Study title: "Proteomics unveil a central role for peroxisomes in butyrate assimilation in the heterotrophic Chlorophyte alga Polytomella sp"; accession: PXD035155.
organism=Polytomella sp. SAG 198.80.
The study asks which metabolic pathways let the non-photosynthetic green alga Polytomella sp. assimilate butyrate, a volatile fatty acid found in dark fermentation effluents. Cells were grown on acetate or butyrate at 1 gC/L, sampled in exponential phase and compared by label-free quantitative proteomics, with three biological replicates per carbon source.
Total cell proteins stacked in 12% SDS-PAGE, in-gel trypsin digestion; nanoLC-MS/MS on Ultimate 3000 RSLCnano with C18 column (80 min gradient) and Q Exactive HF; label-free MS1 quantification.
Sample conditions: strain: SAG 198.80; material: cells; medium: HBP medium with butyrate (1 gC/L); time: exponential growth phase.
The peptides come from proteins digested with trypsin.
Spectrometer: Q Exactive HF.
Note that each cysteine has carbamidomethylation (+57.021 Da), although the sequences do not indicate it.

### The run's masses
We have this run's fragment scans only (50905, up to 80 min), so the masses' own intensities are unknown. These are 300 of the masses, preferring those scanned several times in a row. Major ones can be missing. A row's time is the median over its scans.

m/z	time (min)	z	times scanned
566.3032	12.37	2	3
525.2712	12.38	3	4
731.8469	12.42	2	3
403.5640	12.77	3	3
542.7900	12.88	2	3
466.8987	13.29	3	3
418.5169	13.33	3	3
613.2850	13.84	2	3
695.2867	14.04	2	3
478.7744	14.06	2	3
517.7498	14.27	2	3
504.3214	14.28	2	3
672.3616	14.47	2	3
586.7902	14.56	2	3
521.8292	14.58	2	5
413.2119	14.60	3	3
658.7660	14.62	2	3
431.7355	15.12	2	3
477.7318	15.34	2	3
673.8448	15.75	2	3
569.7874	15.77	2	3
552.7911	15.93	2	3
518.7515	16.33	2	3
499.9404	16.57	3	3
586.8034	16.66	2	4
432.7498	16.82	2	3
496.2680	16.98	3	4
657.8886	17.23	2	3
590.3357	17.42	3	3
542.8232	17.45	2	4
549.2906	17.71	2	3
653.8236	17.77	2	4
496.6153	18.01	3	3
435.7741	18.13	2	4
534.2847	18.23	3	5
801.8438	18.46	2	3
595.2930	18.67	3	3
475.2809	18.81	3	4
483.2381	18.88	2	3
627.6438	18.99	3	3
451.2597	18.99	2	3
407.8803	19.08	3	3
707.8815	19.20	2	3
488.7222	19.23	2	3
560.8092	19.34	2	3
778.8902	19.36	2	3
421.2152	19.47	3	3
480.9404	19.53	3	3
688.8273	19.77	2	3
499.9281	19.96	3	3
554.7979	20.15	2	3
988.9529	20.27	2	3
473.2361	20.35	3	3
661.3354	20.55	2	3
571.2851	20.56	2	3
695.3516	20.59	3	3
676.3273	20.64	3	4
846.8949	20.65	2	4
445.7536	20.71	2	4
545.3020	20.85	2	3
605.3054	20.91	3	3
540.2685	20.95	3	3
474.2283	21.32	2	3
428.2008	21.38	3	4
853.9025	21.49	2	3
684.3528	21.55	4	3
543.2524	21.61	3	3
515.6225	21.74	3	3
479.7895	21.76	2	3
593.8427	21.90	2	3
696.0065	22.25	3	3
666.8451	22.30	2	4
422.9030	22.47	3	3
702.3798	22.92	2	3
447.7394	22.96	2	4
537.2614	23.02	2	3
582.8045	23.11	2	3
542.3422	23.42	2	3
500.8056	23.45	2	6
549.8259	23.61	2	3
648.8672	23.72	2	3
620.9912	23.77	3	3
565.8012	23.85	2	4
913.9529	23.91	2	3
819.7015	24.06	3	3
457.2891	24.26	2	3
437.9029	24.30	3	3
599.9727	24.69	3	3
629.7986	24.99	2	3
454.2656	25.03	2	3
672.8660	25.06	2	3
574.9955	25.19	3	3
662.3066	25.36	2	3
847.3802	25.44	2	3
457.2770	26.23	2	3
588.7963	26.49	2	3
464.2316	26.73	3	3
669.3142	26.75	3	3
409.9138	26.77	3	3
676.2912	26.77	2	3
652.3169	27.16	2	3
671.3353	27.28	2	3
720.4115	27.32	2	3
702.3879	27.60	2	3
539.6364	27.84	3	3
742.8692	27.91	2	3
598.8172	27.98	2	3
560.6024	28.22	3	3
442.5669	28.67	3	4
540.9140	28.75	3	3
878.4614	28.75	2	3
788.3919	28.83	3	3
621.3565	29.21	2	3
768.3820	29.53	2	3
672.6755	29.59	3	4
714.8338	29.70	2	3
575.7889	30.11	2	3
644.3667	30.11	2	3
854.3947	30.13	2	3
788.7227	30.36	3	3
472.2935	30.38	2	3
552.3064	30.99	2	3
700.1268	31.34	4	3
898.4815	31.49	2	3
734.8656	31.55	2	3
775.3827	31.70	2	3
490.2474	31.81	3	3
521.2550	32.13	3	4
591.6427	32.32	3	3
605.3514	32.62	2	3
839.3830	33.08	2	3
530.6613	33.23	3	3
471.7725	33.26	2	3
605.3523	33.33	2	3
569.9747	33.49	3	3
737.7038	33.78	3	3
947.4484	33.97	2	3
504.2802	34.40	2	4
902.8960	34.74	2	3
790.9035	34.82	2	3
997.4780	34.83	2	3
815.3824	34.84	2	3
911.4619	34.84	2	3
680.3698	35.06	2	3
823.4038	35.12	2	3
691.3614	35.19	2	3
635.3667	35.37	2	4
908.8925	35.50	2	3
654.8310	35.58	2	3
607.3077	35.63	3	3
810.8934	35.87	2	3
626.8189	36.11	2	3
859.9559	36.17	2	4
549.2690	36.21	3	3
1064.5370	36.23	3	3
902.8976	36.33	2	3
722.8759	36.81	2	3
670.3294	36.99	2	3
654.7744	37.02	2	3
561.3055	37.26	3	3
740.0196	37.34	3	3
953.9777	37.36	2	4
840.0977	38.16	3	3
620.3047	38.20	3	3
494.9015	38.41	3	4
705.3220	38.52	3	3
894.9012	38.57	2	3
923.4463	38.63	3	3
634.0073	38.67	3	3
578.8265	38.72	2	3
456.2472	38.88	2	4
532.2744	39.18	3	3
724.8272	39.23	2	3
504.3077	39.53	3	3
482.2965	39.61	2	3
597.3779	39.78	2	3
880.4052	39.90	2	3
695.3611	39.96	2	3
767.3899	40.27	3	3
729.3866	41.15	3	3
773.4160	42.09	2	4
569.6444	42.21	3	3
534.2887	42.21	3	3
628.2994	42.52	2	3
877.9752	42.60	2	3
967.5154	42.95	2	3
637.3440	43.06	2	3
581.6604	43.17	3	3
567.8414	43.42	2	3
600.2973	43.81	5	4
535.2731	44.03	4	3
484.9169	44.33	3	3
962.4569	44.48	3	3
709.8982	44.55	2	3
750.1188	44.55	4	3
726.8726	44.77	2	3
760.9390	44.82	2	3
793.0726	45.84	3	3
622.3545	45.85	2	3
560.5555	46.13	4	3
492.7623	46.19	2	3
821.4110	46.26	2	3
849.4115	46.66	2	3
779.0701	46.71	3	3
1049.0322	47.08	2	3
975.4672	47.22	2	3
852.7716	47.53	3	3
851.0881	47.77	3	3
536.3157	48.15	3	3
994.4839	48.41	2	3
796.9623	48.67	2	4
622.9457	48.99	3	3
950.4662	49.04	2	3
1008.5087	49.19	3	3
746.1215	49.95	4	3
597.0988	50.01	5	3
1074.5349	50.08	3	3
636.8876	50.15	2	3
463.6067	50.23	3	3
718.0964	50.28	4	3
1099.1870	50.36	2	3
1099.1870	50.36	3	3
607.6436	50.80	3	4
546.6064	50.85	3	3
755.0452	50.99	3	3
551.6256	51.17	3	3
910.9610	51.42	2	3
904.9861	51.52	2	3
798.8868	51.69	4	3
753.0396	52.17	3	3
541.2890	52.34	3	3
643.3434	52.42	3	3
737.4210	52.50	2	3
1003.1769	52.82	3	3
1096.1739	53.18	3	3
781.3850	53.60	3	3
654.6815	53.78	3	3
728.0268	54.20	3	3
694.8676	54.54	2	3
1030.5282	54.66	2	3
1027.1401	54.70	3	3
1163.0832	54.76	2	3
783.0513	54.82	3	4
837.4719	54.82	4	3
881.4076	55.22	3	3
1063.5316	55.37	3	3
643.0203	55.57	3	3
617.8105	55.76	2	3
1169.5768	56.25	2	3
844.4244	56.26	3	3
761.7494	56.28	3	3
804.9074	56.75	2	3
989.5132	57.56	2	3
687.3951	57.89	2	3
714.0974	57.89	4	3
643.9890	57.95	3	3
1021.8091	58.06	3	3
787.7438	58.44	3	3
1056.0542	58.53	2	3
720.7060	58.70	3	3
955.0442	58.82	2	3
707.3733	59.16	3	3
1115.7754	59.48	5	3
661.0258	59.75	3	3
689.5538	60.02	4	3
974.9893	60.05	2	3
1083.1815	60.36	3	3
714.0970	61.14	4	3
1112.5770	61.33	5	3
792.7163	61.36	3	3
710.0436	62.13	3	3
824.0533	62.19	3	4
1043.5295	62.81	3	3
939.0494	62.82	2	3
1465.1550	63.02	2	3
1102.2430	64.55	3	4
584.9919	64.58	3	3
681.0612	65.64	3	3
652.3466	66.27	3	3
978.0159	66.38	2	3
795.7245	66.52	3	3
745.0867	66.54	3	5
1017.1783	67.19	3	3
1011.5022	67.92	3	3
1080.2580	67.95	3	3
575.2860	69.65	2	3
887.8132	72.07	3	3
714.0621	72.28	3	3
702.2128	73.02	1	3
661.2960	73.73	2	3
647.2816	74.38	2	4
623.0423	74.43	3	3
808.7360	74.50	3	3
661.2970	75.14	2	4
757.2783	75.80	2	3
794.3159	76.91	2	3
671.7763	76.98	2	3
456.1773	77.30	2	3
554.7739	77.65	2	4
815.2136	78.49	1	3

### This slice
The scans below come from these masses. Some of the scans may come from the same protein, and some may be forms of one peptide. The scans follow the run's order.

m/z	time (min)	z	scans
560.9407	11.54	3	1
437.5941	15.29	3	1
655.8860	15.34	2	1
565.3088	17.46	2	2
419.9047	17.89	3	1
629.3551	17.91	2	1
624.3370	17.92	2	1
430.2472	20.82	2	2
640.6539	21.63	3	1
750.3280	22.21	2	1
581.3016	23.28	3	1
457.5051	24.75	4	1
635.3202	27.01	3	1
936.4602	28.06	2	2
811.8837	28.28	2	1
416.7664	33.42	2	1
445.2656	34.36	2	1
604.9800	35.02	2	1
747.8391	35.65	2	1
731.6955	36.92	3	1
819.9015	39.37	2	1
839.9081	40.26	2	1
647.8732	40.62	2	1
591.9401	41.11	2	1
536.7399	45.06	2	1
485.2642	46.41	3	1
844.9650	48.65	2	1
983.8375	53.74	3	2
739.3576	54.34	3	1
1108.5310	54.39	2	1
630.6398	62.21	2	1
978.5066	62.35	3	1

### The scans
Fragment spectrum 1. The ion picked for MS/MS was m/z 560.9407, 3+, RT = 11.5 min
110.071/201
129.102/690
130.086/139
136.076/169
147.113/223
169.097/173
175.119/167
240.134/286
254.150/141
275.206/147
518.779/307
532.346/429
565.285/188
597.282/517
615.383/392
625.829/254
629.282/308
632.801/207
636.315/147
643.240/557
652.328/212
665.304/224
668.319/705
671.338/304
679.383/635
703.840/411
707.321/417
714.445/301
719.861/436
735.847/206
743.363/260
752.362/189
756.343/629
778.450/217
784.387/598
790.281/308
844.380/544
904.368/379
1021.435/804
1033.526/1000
Sequences that fit:
1. LPAAACGDM[Oxidation]VM[Oxidation]ASVKK (prob. 99%)
Protein: 60S ribosomal protein L23 (PPAR00522_LOCUS13739, A0A7S0YIV3, Polytomella parva)
Fragment assignments: 147.113 y1 | 275.206 y2 | 532.346 y5 | 679.383 y6 | 778.450 y7 | 629.282 y11²⁺ | 735.847 y14²⁺ | 756.343 b8 | 129.102 y1-H2O | 130.086 y1-NH3 | 615.383 y6-CH4SO | 703.840 y14-CH4SO²⁺ | 240.134 internal PAA

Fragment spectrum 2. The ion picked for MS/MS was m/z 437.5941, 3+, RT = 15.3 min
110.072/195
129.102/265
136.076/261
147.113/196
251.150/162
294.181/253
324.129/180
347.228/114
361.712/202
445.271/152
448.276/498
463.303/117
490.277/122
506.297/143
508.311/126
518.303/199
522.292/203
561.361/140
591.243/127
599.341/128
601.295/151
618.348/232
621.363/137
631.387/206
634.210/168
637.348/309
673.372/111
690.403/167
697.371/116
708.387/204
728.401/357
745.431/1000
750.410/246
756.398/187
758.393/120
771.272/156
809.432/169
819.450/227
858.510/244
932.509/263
Sequences that fit:
1. LHKLEEITSLK (prob. 99%)
Protein: NADH dehydrogenase [ubiquinone] 1 alpha subcomplex subunit 6 (PPAR00522_LOCUS435, A0A7S0UM40, Polytomella parva)
Fragment assignments: 147.113 y1 | 347.228 y3 | 448.276 y4 | 561.361 y5 | 690.403 y6 | 819.450 y7 | 599.341 y10²⁺ | 251.150 b2 | 750.410 b6 | 129.102 y1-H2O | 673.372 y6-NH3 | 110.072 imm(H)
Further peaks fit a co-eluting peptide: VYDALNLQSKR (3+, m/z 436.24): 518.303 y4 | 631.387 y5 | 745.431 y6 | 858.510 y7

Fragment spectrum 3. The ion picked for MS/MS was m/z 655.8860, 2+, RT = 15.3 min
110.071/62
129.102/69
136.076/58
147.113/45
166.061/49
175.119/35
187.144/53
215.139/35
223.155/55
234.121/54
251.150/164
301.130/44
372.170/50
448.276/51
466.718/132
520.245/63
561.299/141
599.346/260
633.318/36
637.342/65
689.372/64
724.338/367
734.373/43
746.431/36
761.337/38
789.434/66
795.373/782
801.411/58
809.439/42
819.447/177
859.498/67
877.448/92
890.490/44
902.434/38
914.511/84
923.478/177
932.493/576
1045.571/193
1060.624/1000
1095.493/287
Same neutral mass as scan 2, at another charge and at about the same time. The peaks in common include that scan's b2, y1, y4, y7 and y10²⁺.
Sequences that fit:
1. LHKLEEITSLK (prob. 99%)
Protein: NADH dehydrogenase [ubiquinone] 1 alpha subcomplex subunit 6 (PPAR00522_LOCUS435, A0A7S0UM40, Polytomella parva)
Fragment assignments: 147.113 y1 | 448.276 y4 | 819.447 y7 | 1060.624 y9 | 599.346 y10²⁺ | 251.150 b2 | 129.102 y1-H2O | 914.511 y8-H2O | 223.155 a2 | 110.071 imm(H)

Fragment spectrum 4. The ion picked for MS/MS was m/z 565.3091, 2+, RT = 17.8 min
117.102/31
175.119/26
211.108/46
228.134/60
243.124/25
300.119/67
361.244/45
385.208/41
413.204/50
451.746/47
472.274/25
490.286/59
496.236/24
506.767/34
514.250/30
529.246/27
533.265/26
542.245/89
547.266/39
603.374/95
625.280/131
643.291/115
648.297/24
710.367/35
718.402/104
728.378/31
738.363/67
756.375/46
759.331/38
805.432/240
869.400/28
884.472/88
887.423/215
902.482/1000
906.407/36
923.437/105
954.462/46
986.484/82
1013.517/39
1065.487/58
Sequences that fit:
1. VQPSDIETLK (prob. 99%)
Protein: cGMP-dependent protein kinase (PPAR00522_LOCUS3358, A0A7S0USJ8, Polytomella parva)
Fragment assignments: 361.244 y3 | 490.286 y4 | 603.374 y5 | 718.402 y6 | 805.432 y7 | 902.482 y8 | 451.746 y8²⁺ | 228.134 b2 | 472.274 y4-H2O | 884.472 y8-H2O | 1013.517 y9-NH3 | 506.767 y9-H2O²⁺ | 211.108 b2-NH3 | 300.119 internal PSD | 413.204 internal PSDI | 542.245 internal PSDIE | 643.291 internal PSDIET

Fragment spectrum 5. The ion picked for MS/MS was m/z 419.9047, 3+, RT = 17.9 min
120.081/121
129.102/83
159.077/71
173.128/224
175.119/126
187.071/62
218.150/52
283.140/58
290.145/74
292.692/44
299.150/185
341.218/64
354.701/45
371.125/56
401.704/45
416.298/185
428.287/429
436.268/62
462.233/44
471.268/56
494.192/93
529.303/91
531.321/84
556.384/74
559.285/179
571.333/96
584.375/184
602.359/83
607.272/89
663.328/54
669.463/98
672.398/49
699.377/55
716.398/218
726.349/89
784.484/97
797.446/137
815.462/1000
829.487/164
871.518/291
Sequences that fit:
1. SIDASDLKPLAK (prob. 99%)
Protein: Hyaluronan/mRNA-binding protein domain-containing protein (PPAR00522_LOCUS22062, A0A7S0YTW5, Polytomella parva)
Fragment assignments: 218.150 y2 | 428.287 y4 | 556.384 y5 | 669.463 y6 | 784.484 y7 | 871.518 y8 | 436.268 y8²⁺ | 529.303 y10²⁺ | 129.102 y1-H2O | 173.128 a2

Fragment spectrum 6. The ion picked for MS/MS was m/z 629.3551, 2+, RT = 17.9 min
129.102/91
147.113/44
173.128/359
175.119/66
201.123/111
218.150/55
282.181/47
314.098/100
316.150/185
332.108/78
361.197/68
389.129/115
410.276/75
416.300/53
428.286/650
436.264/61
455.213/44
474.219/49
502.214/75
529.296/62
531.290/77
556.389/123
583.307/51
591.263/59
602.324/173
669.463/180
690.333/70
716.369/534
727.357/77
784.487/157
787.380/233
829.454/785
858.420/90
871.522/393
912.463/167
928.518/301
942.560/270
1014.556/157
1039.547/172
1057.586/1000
The same neutral mass as scan 5, at another charge and at about the same time. Recurring here: that scan's y2, y4, y6, y7, y8, y8²⁺ and y10²⁺.
Sequences that fit:
1. SIDASDLKPLAK (prob. 99%)
Protein: Hyaluronan/mRNA-binding protein domain-containing protein (PPAR00522_LOCUS22062, A0A7S0YTW5, Polytomella parva)
Fragment assignments: 147.113 y1 | 218.150 y2 | 428.286 y4 | 669.463 y6 | 784.487 y7 | 871.522 y8 | 436.264 y8²⁺ | 942.560 y9 | 1057.586 y10 | 529.296 y10²⁺ | 201.123 b2 | 316.150 b3 | 474.219 b5 | 129.102 y1-H2O | 410.276 y4-H2O | 173.128 a2 | 282.181 internal PLA | 389.129 internal DASD

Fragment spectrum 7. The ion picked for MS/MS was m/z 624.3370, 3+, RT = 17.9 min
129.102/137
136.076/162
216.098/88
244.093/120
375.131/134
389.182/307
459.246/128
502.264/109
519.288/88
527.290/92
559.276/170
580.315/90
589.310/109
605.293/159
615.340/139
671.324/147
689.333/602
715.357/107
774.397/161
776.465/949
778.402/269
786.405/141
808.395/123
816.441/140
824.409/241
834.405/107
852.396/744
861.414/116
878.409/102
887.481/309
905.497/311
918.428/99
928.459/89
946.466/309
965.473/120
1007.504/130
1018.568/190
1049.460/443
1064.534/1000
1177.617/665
Sequences that fit:
1. HHAITEYIEPYQIKK isolated at M+1 (prob. 85%)
Protein: NADH dehydrogenase [ubiquinone] 1 alpha subcomplex subunit 6 (PPAR00522_LOCUS435, A0A7S0UM40, Polytomella parva)
Fragment assignments: 776.465 y6 | 905.497 y7 | 459.246 b4 | 689.333 b6 | 852.396 b7 | 965.473 b8 | 129.102 y1-H2O | 671.324 b6-H2O | 389.182 internal PYQ | 502.264 internal PYQI | 136.076 imm(Y)

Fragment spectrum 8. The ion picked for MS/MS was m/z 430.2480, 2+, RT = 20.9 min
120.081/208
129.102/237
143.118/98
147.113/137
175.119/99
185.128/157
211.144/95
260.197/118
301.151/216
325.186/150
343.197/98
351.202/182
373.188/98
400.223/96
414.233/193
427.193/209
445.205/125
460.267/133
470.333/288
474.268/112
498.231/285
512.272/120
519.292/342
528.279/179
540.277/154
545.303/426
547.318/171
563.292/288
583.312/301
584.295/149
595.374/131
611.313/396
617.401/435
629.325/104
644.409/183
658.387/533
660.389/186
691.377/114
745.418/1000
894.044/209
Sequences that fit:
1. IASAANTIV (prob. 90%)
Protein: 60S ribosomal protein L23 (PPAR00522_LOCUS13739, A0A7S0YIV3, Polytomella parva)
Fragment assignments: 185.128 b2 | 343.197 b4 | 414.233 b5 | 528.279 b6 | 629.325 b7 | 325.186 b4-H2O | 611.313 b7-H2O

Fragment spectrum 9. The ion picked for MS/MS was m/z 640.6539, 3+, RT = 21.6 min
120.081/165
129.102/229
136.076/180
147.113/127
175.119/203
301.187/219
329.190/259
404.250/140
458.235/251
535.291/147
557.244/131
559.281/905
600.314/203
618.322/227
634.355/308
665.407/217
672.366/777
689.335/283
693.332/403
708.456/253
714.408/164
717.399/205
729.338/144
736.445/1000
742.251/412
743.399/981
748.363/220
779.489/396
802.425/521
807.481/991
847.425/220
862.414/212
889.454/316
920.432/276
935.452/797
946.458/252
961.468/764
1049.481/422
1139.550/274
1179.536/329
Sequences that fit:
1. LNRLPAAACGDM[Oxidation]VMASVK (prob. 90%)
Protein: 60S ribosomal protein L23 (PPAR00522_LOCUS13739, A0A7S0YIV3, Polytomella parva)
Fragment assignments: 147.113 y1 | 404.250 y4 | 535.291 y5 | 634.355 y6 | 557.244 y10²⁺ | 665.407 b6 | 736.445 b7 | 807.481 b8 | 1139.550 b11 | 693.332 b13²⁺ | 129.102 y1-H2O | 717.399 y7-CH4SO | 779.489 a8

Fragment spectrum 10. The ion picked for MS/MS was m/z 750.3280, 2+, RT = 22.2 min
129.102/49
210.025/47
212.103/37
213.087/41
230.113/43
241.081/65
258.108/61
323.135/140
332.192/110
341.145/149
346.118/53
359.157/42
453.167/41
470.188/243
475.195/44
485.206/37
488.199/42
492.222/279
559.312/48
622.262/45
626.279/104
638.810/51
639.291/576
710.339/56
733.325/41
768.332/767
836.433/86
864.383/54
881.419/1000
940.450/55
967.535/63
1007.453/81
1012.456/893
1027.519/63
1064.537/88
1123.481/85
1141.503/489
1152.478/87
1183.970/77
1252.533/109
Sequences that fit:
1. ETQEMLEFCGQK (prob. 99%)
Protein: Enoyl reductase (ER) domain-containing protein (PPAR00522_LOCUS9525, A0A7S0UZI6, Polytomella parva)
Fragment assignments: 332.192 y3 | 492.222 y4 | 639.291 y5 | 768.332 y6 | 881.419 y7 | 1012.456 y8 | 1141.503 y9 | 359.157 b3 | 488.199 b4 | 129.102 y1-H2O | 475.195 y4-NH3 | 622.262 y5-NH3 | 864.383 y7-NH3 | 1123.481 y9-H2O | 1252.533 y10-NH3 | 626.279 y10-H2O²⁺ | 213.087 b2-H2O | 341.145 b3-H2O | 470.188 b4-H2O | 212.103 internal TQ-H2O | 230.113 internal TQ | 258.108 internal QE | 346.118 internal CGQ

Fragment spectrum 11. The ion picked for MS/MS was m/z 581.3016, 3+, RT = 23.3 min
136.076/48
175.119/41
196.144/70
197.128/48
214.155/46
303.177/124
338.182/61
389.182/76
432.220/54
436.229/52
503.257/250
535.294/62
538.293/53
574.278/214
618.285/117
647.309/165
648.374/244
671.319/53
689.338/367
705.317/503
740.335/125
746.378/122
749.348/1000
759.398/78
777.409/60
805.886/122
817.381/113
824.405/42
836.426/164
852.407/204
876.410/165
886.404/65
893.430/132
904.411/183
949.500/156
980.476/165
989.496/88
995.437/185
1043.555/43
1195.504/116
Sequences that fit:
1. HHAITEYIEPYQIK (prob. 90%)
Protein: NADH dehydrogenase [ubiquinone] 1 alpha subcomplex subunit 6 (PPAR00522_LOCUS435, A0A7S0UM40, Polytomella parva)
Fragment assignments: 648.374 y5 | 777.409 y6 | 689.338 b6 | 852.407 b7 | 759.398 y6-H2O | 671.319 b6-H2O | 824.405 a7 | 136.076 imm(Y)

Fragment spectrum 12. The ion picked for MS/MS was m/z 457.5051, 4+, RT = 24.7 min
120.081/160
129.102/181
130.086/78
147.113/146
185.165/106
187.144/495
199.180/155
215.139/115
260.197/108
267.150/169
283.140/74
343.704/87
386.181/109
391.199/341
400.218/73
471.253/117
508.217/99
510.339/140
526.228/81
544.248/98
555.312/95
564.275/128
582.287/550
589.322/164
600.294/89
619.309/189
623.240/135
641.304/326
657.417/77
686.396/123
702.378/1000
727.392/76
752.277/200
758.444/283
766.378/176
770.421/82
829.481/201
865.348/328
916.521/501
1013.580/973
Sequences that fit:
1. TIEAGDKVPSATFHILK (prob. 99%)
Protein: Glutaredoxin-dependent peroxiredoxin (PPAR00522_LOCUS7270, A0A7S0YDU1, Polytomella parva)
Fragment assignments: 147.113 y1 | 260.197 y2 | 187.144 y3²⁺ | 510.339 y4 | 916.521 y8 | 1013.580 y9 | 215.139 b2 | 129.102 y1-H2O | 130.086 y1-NH3 | 386.181 internal TFH | 400.218 internal GDKV | 641.304 internal PSATFH | 120.081 imm(F)

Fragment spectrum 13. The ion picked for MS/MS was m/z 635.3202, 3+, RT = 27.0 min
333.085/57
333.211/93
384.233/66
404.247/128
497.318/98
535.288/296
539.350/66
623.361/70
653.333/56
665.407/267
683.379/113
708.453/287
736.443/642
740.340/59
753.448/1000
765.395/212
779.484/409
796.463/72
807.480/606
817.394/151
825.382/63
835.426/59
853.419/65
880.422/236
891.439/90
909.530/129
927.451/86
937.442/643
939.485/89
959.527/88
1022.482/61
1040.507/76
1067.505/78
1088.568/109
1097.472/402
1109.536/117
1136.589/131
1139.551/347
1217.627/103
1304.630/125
Compared with scan 9, the neutral mass is about 16.00 Da lighter. The peaks in common include that scan's b6, b7, b8, b11, y4 and y5.
Sequences that fit:
1. LNRLPAAACGDMVMASVK (prob. 99%)
Protein: 60S ribosomal protein L23 (PPAR00522_LOCUS13739, A0A7S0YIV3, Polytomella parva)
Fragment assignments: 333.211 y3 | 404.247 y4 | 535.288 y5 | 765.395 y7 | 880.422 y8 | 937.442 y9 | 1097.472 y10 | 384.233 b3 | 497.318 b4 | 665.407 b6 | 736.443 b7 | 807.480 b8 | 1139.551 b11 | 708.453 a7 | 779.484 a8 | 333.085 internal CGD

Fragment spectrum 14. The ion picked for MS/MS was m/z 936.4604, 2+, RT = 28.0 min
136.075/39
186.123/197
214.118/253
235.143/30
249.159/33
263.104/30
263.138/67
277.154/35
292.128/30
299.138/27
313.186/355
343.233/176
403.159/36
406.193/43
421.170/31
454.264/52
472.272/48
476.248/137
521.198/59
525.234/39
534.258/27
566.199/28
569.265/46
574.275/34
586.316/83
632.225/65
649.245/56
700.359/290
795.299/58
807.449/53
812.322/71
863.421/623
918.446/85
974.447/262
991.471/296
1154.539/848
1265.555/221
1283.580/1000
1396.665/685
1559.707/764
Sequences that fit:
1. NVVYIEYQYNNEPVK (prob. 99%)
Protein: Hyaluronan/mRNA-binding protein domain-containing protein (PPAR00522_LOCUS22062, A0A7S0YTW5, Polytomella parva)
Fragment assignments: 343.233 y3 | 472.272 y4 | 586.316 y5 | 700.359 y6 | 863.421 y7 | 991.471 y8 | 1154.539 y9 | 1283.580 y10 | 1396.665 y11 | 214.118 b2 | 313.186 b3 | 476.248 b4 | 454.264 y4-H2O | 974.447 y8-NH3 | 569.265 y9-NH3²⁺ | 186.123 a2 | 235.143 internal VY-CO | 249.159 internal YI-CO | 263.138 internal VY | 277.154 internal YI | 292.128 internal YQ | 403.159 internal EYQ-H2O | 406.193 internal YIE | 421.170 internal EYQ | 521.198 internal YNNE | 136.075 imm(Y)

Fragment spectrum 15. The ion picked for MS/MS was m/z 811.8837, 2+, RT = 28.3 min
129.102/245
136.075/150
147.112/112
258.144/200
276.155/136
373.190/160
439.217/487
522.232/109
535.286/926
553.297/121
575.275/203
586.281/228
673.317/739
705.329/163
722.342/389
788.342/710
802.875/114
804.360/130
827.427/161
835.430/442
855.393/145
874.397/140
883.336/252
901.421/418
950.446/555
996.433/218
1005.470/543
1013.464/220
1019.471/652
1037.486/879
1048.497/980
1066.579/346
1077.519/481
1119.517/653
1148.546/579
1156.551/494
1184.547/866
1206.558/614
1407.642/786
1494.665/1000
Sequences that fit:
1. KSSNSAFLDSFYEK (prob. 99%)
Protein: NADH dehydrogenase [ubiquinone] 1 alpha subcomplex subunit 6 (PPAR00522_LOCUS435, A0A7S0UM40, Polytomella parva)
Fragment assignments: 147.112 y1 | 276.155 y2 | 439.217 y3 | 586.281 y4 | 673.317 y5 | 788.342 y6 | 901.421 y7 | 1048.497 y8 | 1119.517 y9 | 1206.558 y10 | 1407.642 y12 | 1494.665 y13 | 575.275 b6 | 722.342 b7 | 835.430 b8 | 950.446 b9 | 1037.486 b10 | 1184.547 b11 | 129.102 y1-H2O | 258.144 y2-H2O | 705.329 b7-NH3 | 1019.471 b10-H2O | 1156.551 a11 | 802.875 p-H2O²⁺ | 136.075 imm(Y)

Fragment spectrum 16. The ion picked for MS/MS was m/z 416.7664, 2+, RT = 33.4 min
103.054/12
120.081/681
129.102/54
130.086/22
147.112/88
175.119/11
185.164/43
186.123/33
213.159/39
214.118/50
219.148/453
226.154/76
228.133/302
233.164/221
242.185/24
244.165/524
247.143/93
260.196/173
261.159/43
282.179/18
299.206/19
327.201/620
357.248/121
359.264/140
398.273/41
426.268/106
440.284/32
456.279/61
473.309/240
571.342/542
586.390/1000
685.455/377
Sequences that fit:
1. FVINVLK (prob. 99%)
Protein: Enoyl reductase (ER) domain-containing protein (PPAR00522_LOCUS9525, A0A7S0UZI6, Polytomella parva)
Fragment assignments: 147.112 y1 | 260.196 y2 | 359.264 y3 | 473.309 y4 | 586.390 y5 | 685.455 y6 | 247.143 b2 | 129.102 y1-H2O | 130.086 y1-NH3 | 242.185 y2-H2O | 456.279 y4-NH3 | 219.148 a2 | 185.164 internal VI-CO | 186.123 internal NV-CO | 213.159 internal VI | 214.118 internal NV | 228.133 internal IN | 327.201 internal VIN | 426.268 internal VINV | 440.284 internal INVL | 120.081 imm(F)

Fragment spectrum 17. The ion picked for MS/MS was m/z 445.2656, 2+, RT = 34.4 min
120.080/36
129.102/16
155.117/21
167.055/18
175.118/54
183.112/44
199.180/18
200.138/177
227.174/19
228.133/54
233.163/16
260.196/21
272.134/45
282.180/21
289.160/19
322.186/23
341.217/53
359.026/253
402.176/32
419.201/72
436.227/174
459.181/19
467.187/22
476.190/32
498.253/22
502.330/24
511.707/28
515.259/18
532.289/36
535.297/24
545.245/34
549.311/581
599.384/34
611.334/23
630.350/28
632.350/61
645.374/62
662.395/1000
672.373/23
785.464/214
Sequences that fit:
1. NLLLFNR (prob. 99%)
Protein: cGMP-dependent protein kinase (PPAR00522_LOCUS3358, A0A7S0USJ8, Polytomella parva)
Fragment assignments: 175.118 y1 | 289.160 y2 | 436.227 y3 | 549.311 y4 | 662.395 y5 | 228.133 b2 | 341.217 b3 | 272.134 y2-NH3 | 419.201 y3-NH3 | 532.289 y4-NH3 | 645.374 y5-NH3 | 200.138 a2 | 199.180 internal LL-CO | 227.174 internal LL | 120.080 imm(F)

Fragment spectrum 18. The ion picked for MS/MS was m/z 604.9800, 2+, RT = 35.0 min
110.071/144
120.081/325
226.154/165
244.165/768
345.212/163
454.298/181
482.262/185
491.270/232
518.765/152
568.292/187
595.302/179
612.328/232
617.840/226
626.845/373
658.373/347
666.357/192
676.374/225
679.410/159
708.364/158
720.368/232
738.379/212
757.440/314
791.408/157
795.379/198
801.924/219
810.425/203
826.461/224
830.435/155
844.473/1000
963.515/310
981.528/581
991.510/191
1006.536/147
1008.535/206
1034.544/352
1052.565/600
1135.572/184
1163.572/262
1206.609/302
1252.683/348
Sequences that fit: not identified

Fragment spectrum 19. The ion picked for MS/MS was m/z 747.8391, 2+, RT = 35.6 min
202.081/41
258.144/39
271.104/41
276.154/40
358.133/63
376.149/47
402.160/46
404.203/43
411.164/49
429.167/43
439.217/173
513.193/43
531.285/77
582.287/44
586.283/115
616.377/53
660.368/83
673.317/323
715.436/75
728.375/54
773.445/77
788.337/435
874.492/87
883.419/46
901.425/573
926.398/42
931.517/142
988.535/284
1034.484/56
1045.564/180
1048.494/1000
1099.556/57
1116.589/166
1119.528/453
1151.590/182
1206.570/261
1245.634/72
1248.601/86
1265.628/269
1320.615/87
Compared with scan 15, the neutral mass is about 128.09 Da lighter. Shared peaks include that scan's y3, y4, y5, y6, y7, y8, y9 and y10.
Sequences that fit:
1. SSNSAFLDSFYEK (prob. 99%)
Protein: NADH dehydrogenase [ubiquinone] 1 alpha subcomplex subunit 6 (PPAR00522_LOCUS435, A0A7S0UM40, Polytomella parva)
Fragment assignments: 276.154 y2 | 439.217 y3 | 586.283 y4 | 673.317 y5 | 788.337 y6 | 901.425 y7 | 1048.494 y8 | 1119.528 y9 | 1206.570 y10 | 1320.615 y11 | 376.149 b4 | 258.144 y2-H2O | 883.419 y7-H2O | 271.104 b3-H2O | 358.133 b4-H2O | 429.167 b5-H2O | 202.081 internal SN | 513.193 internal DSFY

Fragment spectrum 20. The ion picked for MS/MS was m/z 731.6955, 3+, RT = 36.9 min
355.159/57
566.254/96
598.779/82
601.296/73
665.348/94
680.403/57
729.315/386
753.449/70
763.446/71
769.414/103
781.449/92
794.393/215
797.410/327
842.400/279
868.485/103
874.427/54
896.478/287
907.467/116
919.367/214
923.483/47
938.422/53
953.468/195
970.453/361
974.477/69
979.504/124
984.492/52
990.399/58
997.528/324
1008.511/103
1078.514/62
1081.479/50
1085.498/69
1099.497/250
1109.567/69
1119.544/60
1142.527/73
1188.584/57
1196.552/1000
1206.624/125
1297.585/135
Sequences that fit:
1. TDVREPVVTPEQLYEFDR (prob. 99%)
Protein: cGMP-dependent protein kinase (PPAR00522_LOCUS3358, A0A7S0USJ8, Polytomella parva)
Fragment assignments: 566.254 y4 | 729.315 y5 | 842.400 y6 | 970.453 y7 | 1099.497 y8 | 1196.552 y9 | 598.779 y9²⁺ | 601.296 b5 | 797.410 b7 | 896.478 b8 | 997.528 b9 | 1081.479 y8-H2O | 769.414 a7 | 868.485 a8 | 355.159 internal PEQ

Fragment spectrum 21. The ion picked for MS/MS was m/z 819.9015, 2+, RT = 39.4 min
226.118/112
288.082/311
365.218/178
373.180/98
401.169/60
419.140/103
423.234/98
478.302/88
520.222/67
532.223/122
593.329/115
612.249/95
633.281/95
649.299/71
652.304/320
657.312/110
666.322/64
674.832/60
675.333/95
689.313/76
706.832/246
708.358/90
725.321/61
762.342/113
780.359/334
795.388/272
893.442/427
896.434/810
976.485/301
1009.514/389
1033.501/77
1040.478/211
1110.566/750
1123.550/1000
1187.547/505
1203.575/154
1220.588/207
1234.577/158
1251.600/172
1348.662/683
Sequences that fit:
1. DGDLQTITSDDIFAK (prob. 90%)
Protein: Glutaredoxin-dependent peroxiredoxin (PPAR00522_LOCUS7270, A0A7S0YDU1, Polytomella parva)
Fragment assignments: 365.218 y3 | 478.302 y4 | 593.329 y5 | 708.358 y6 | 795.388 y7 | 896.434 y8 | 1009.514 y9 | 1110.566 y10 | 288.082 b3 | 401.169 b4 | 419.140 internal TSDD
Further peaks fit a co-eluting peptide: IIPQFM[Oxidation]LQGGDFTR (2+, m/z 819.92): 423.234 y3 | 652.304 y6 | 780.359 y7 | 893.442 y8 | 1040.478 y9 | 1187.547 y10

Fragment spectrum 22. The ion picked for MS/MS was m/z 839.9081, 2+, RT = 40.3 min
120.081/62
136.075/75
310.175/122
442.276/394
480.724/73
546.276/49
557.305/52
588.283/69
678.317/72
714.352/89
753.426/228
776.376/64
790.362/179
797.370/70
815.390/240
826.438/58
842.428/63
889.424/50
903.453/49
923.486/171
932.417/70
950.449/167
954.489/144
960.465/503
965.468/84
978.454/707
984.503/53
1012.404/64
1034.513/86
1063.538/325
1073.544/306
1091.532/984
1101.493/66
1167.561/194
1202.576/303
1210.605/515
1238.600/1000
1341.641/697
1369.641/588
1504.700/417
Sequences that fit:
1. GREELETYLFMYK (prob. 98%)
Protein: NADH dehydrogenase [ubiquinone] 1 alpha subcomplex subunit 6 (PPAR00522_LOCUS435, A0A7S0UM40, Polytomella parva)
Fragment assignments: 310.175 y2 | 588.283 y4 | 965.468 y7 | 714.352 b6 | 815.390 b7 | 978.454 b8 | 1091.532 b9 | 546.276 b9²⁺ | 1238.600 b10 | 1369.641 b11 | 797.370 b7-H2O | 480.724 b8-H2O²⁺ | 950.449 a8 | 1063.538 a9 | 1210.605 a10 | 1341.641 a11 | 120.081 imm(F) | 136.075 imm(Y)

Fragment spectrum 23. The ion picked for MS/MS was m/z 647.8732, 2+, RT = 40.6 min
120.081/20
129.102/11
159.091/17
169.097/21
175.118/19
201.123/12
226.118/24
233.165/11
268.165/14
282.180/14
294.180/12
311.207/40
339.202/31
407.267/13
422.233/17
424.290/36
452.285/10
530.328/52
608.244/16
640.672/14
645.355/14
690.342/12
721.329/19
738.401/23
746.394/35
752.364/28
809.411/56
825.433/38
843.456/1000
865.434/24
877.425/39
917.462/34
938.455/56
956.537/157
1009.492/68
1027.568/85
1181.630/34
Sequences that fit:
1. LGPALPTDILER (prob. 99%)
Protein: STI1 domain-containing protein (PPAR00522_LOCUS8691, A0A7S0YEQ0, Polytomella parva)
Fragment assignments: 175.118 y1 | 530.328 y4 | 645.355 y5 | 843.456 y7 | 422.233 y7²⁺ | 956.537 y8 | 1027.568 y9 | 268.165 b3 | 339.202 b4 | 452.285 b5 | 311.207 a4 | 424.290 a5 | 169.097 internal PA | 226.118 internal GPA | 282.180 internal PAL

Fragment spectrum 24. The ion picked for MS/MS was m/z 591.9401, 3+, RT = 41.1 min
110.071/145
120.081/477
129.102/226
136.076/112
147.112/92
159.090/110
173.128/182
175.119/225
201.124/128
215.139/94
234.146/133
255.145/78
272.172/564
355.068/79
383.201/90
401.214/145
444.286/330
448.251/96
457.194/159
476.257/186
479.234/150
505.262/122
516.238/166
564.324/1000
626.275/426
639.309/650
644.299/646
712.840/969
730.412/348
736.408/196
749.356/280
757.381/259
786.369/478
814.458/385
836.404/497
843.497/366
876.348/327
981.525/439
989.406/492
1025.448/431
Sequences that fit:
1. SDFFGEQALLQDEPR, carrying a sodium ion in place of a proton (+21.982 Da) at an undetermined site (prob. 90%)
Protein: cGMP-dependent protein kinase (PPAR00522_LOCUS3358, A0A7S0USJ8, Polytomella parva)
Fragment assignments: 175.119 y1 | 272.172 y2 | 401.214 y3 | 516.238 y4 | 644.299 y5 | 757.381 y6 | 639.309 y11²⁺ | 712.840 y12²⁺ | 786.369 y13²⁺ | 255.145 y2-NH3 | 383.201 y3-H2O | 120.081 imm(F)

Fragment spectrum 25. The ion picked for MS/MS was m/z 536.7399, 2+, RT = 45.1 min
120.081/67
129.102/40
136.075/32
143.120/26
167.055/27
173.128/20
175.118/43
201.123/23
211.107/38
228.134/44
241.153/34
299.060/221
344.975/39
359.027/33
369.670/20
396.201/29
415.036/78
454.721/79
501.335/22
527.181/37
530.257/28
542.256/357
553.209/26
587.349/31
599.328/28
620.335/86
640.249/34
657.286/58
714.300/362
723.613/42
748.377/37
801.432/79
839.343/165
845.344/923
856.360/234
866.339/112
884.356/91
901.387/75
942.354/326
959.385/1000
Sequences that fit:
1. INMGDFPSLG, carrying a sodium ion in place of a proton (+21.982 Da) at an undetermined site (prob. 90%)
Protein: Hyaluronan/mRNA-binding protein domain-containing protein (PPAR00522_LOCUS22062, A0A7S0YTW5, Polytomella parva)
Fragment assignments: 657.286 y6 | 714.300 y7 | 845.344 y8 | 959.385 y9 | 228.134 b2 | 553.209 b5 | 884.356 b8 | 942.354 y9-NH3 | 211.107 b2-NH3 | 866.339 b8-H2O | 856.360 a8 | 173.128 internal SL-CO | 201.123 internal SL | 120.081 imm(F)

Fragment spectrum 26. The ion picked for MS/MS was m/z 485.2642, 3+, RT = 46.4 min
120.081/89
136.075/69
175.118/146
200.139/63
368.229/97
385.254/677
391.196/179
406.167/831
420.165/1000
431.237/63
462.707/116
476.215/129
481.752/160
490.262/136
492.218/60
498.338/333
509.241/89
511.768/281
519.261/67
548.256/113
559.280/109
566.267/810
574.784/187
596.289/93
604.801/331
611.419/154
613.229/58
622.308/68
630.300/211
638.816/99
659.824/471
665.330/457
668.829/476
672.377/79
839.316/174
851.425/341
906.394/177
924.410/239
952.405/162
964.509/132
Sequences that fit:
1. NLYVISVVGW[Trp->Kynurenin]GSR (prob. 85%)
Protein: 60S ribosomal protein L23 (PPAR00522_LOCUS13739, A0A7S0YIV3, Polytomella parva)
Fragment assignments: 175.118 y1 | 509.241 y4 | 566.267 y5 | 665.330 y6 | 851.425 y8 | 964.509 y9 | 391.196 b3 | 490.262 b4 | 492.218 y4-NH3 | 548.256 y5-H2O | 672.377 b6-H2O | 200.139 a2 | 136.075 imm(Y)

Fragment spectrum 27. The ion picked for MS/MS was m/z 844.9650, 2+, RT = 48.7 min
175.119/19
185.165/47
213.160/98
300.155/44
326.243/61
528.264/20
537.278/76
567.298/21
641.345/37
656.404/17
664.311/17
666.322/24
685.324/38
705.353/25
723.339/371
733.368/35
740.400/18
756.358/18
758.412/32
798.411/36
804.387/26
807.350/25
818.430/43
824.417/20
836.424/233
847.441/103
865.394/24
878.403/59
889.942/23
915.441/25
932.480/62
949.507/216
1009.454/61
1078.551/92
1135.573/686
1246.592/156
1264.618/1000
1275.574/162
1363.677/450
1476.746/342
Sequences that fit:
1. LVLVEGELLGEGAFSR (prob. 99%)
Protein: cGMP-dependent protein kinase (PPAR00522_LOCUS3358, A0A7S0USJ8, Polytomella parva)
Fragment assignments: 175.119 y1 | 537.278 y5 | 666.322 y6 | 723.339 y7 | 836.424 y8 | 949.507 y9 | 1078.551 y10 | 1135.573 y11 | 1264.618 y12 | 1363.677 y13 | 213.160 b2 | 326.243 b3 | 932.480 y9-NH3 | 1246.592 y12-H2O | 185.165 a2 | 300.155 internal GEL

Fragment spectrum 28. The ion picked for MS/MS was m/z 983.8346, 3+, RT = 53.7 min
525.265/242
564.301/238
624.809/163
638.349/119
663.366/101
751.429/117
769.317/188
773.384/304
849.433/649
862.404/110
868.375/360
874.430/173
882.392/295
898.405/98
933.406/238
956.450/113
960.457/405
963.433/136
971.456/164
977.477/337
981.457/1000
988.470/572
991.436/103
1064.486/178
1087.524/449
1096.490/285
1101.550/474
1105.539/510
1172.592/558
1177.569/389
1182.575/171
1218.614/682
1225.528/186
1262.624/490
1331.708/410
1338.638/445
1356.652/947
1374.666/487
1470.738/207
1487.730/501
Sequences that fit:
1. IVSEM[Oxidation]YEIPVAAGEILIQQGEVSSAATK (prob. 90%)
Protein: cGMP-dependent protein kinase (PPAR00522_LOCUS3358, A0A7S0USJ8, Polytomella parva)
Fragment assignments: 564.301 y6 | 663.366 y7 | 849.433 y9 | 977.477 y10 | 1105.539 y11 | 1218.614 y12 | 1331.708 y13 | 868.375 b7 | 981.457 b8 | 1177.569 b10 | 960.457 y10-NH3 | 1087.524 y11-H2O | 963.433 b8-H2O | 1487.730 b14-H2O | 525.265 internal PVAAGE

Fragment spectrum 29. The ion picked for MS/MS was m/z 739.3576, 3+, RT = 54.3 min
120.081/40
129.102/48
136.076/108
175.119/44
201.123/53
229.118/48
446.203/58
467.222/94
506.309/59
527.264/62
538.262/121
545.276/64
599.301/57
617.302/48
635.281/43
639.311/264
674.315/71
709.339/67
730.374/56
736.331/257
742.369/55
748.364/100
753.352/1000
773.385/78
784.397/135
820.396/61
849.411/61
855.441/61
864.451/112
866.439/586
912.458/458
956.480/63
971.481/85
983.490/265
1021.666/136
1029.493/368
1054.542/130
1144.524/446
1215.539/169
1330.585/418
Sequences that fit:
1. GVASMVEVIDADYINTAYER (prob. 99%)
Protein: Enoyl reductase (ER) domain-containing protein (PPAR00522_LOCUS9525, A0A7S0UZI6, Polytomella parva)
Fragment assignments: 175.119 y1 | 467.222 y3 | 538.262 y4 | 639.311 y5 | 753.352 y6 | 866.439 y7 | 1029.493 y8 | 1144.524 y9 | 1330.585 y11 | 446.203 b5 | 545.276 b6 | 674.315 b7 | 773.385 b8 | 736.331 y6-NH3 | 849.411 y7-NH3 | 527.264 b6-H2O | 983.490 b10-H2O | 129.102 a2 | 201.123 internal VE-CO | 229.118 internal VE | 136.076 imm(Y)

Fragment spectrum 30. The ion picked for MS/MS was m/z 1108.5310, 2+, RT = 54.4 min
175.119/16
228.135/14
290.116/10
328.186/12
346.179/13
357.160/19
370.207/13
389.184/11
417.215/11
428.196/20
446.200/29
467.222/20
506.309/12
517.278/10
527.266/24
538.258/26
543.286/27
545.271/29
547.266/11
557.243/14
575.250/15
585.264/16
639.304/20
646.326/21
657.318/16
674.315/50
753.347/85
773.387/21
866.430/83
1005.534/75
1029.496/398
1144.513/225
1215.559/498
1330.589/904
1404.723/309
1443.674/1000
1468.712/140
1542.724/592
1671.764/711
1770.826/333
The same neutral mass as scan 29, at another charge and at about the same time. Shared peaks include that scan's y3, y4, y5, y6, y7, y8, y9 and y11.
Sequences that fit:
1. GVASMVEVIDADYINTAYER (prob. 99%)
Protein: Enoyl reductase (ER) domain-containing protein (PPAR00522_LOCUS9525, A0A7S0UZI6, Polytomella parva)
Fragment assignments: 175.119 y1 | 467.222 y3 | 538.258 y4 | 639.304 y5 | 753.347 y6 | 866.430 y7 | 1029.496 y8 | 1144.513 y9 | 1215.559 y10 | 1330.589 y11 | 1443.674 y12 | 1542.724 y13 | 1671.764 y14 | 1770.826 y15 | 228.135 b3 | 446.200 b5 | 545.271 b6 | 674.315 b7 | 773.387 b8 | 428.196 b5-H2O | 527.266 b6-H2O | 517.278 a6 | 290.116 internal ASM | 328.186 internal VEV | 389.184 internal VASM

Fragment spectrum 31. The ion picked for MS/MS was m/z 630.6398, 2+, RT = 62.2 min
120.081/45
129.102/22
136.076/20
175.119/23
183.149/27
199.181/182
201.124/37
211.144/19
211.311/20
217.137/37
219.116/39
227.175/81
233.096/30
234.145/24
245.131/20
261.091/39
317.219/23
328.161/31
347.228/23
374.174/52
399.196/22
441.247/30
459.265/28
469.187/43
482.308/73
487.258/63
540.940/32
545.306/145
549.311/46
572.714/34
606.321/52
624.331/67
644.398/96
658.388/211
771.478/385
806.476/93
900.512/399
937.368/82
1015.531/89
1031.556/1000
Sequences that fit: no reliable match

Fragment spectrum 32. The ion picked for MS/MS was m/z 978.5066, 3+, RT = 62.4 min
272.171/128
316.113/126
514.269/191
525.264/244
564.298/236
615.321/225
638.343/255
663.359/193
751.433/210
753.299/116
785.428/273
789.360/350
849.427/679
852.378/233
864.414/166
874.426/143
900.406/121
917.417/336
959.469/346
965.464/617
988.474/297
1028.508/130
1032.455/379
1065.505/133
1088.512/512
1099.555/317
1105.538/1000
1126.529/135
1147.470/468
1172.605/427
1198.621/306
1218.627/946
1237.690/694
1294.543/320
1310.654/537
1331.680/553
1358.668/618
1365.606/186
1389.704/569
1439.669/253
Compared with scan 28, this peptide measures about 15.98 Da lighter. The peaks in common include that scan's y6, y7, y9, y11 and y12. Moved by the same mass: that scan's b7 to 852.378, b8 to 965.464.
Sequences that fit:
1. IVSEMYEIPVAAGEILIQQGEVSSAATK (prob. 90%)
Protein: cGMP-dependent protein kinase (PPAR00522_LOCUS3358, A0A7S0USJ8, Polytomella parva)
Fragment assignments: 564.298 y6 | 663.359 y7 | 849.427 y9 | 1105.538 y11 | 1218.627 y12 | 852.378 b7 | 965.464 b8 | 959.469 y10-H2O | 1088.512 y11-NH3 | 525.264 internal PVAAGE

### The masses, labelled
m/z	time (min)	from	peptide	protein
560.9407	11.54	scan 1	LPAAACGDM[Oxidation]VM[Oxidation]ASVKK	60S ribosomal protein L23 (A0A7S0YIV3)
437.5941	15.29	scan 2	LHKLEEITSLK	NADH dehydrogenase [ubiquinone] 1 alpha subcomplex subunit 6 (A0A7S0UM40)
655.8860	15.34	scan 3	LHKLEEITSLK	NADH dehydrogenase [ubiquinone] 1 alpha subcomplex subunit 6 (A0A7S0UM40)
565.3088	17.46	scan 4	VQPSDIETLK	cGMP-dependent protein kinase (A0A7S0USJ8)
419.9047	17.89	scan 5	SIDASDLKPLAK	Hyaluronan/mRNA-binding protein domain-containing protein (A0A7S0YTW5)
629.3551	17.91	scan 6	SIDASDLKPLAK	Hyaluronan/mRNA-binding protein domain-containing protein (A0A7S0YTW5)
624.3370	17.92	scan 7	HHAITEYIEPYQIKK isolated at M+1	NADH dehydrogenase [ubiquinone] 1 alpha subcomplex subunit 6 (A0A7S0UM40)
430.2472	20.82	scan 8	IASAANTIV	60S ribosomal protein L23 (A0A7S0YIV3)
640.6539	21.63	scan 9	LNRLPAAACGDM[Oxidation]VMASVK	60S ribosomal protein L23 (A0A7S0YIV3)
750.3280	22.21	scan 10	ETQEMLEFCGQK	Enoyl reductase (ER) domain-containing protein (A0A7S0UZI6)
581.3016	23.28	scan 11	HHAITEYIEPYQIK	NADH dehydrogenase [ubiquinone] 1 alpha subcomplex subunit 6 (A0A7S0UM40)
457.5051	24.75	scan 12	TIEAGDKVPSATFHILK	Glutaredoxin-dependent peroxiredoxin (A0A7S0YDU1)
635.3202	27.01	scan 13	LNRLPAAACGDMVMASVK	60S ribosomal protein L23 (A0A7S0YIV3)
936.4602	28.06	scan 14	NVVYIEYQYNNEPVK	Hyaluronan/mRNA-binding protein domain-containing protein (A0A7S0YTW5)
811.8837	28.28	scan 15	KSSNSAFLDSFYEK	NADH dehydrogenase [ubiquinone] 1 alpha subcomplex subunit 6 (A0A7S0UM40)
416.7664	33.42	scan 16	FVINVLK	Enoyl reductase (ER) domain-containing protein (A0A7S0UZI6)
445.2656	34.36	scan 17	NLLLFNR	cGMP-dependent protein kinase (A0A7S0USJ8)
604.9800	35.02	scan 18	unlabelled	-
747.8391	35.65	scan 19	SSNSAFLDSFYEK	NADH dehydrogenase [ubiquinone] 1 alpha subcomplex subunit 6 (A0A7S0UM40)
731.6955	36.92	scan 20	TDVREPVVTPEQLYEFDR	cGMP-dependent protein kinase (A0A7S0USJ8)
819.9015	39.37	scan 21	DGDLQTITSDDIFAK	Glutaredoxin-dependent peroxiredoxin (A0A7S0YDU1)
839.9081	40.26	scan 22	GREELETYLFMYK	NADH dehydrogenase [ubiquinone] 1 alpha subcomplex subunit 6 (A0A7S0UM40)
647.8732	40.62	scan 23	LGPALPTDILER	STI1 domain-containing protein (A0A7S0YEQ0)
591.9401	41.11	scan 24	SDFFGEQALLQDEPR with a sodium ion in place of a proton (+21.982 Da); the site is not settled	cGMP-dependent protein kinase (A0A7S0USJ8)
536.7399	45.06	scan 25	INMGDFPSLG, carrying a sodium ion in place of a proton (+21.982 Da) at an undetermined site	Hyaluronan/mRNA-binding protein domain-containing protein (A0A7S0YTW5)
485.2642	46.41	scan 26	NLYVISVVGW[Trp->Kynurenin]GSR	60S ribosomal protein L23 (A0A7S0YIV3)
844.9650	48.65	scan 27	LVLVEGELLGEGAFSR	cGMP-dependent protein kinase (A0A7S0USJ8)
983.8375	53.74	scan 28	IVSEM[Oxidation]YEIPVAAGEILIQQGEVSSAATK	cGMP-dependent protein kinase (A0A7S0USJ8)
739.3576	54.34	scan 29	GVASMVEVIDADYINTAYER	Enoyl reductase (ER) domain-containing protein (A0A7S0UZI6)
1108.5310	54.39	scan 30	GVASMVEVIDADYINTAYER	Enoyl reductase (ER) domain-containing protein (A0A7S0UZI6)
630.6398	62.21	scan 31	unlabelled	-
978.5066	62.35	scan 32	IVSEMYEIPVAAGEILIQQGEVSSAATK	cGMP-dependent protein kinase (A0A7S0USJ8)

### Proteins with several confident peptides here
- Scans 1, 8, 9, 13 and 26: 4 peptides of 60S ribosomal protein L23 (PPAR00522_LOCUS13739, A0A7S0YIV3, Polytomella parva). These scans cover residues 36-67 and 132-140 of its 140 residues.
- Scans 2, 3, 7, 11, 15, 19 and 22: 6 peptides of NADH dehydrogenase [ubiquinone] 1 alpha subcomplex subunit 6 (PPAR00522_LOCUS435, A0A7S0UM40, Polytomella parva). These scans cover residues 40-50, 79-91, 94-108 and 114-127 of its 137 residues.
- Scans 4, 17, 20, 24, 27, 28 and 32: 6 peptides of cGMP-dependent protein kinase (PPAR00522_LOCUS3358, A0A7S0USJ8, Polytomella parva). These scans cover residues 49-58, 63-69, 78-105, 251-265, 386-401 and 710-727 of its 732 residues.
- Scans 5, 6, 14 and 25: 3 peptides of Hyaluronan/mRNA-binding protein domain-containing protein (PPAR00522_LOCUS22062, A0A7S0YTW5, Polytomella parva). These scans cover residues 59-70, 100-114 and 142-151 of its 151 residues.
- Scans 10, 16, 29 and 30: 3 peptides of Enoyl reductase (ER) domain-containing protein (PPAR00522_LOCUS9525, A0A7S0UZI6, Polytomella parva). These scans cover residues 378-409 and 419-425 of its 429 residues.
- Scans 12 and 21: 2 peptides of Glutaredoxin-dependent peroxiredoxin (PPAR00522_LOCUS7270, A0A7S0YDU1, Polytomella parva). These scans cover residues 17-48 of its 175 residues.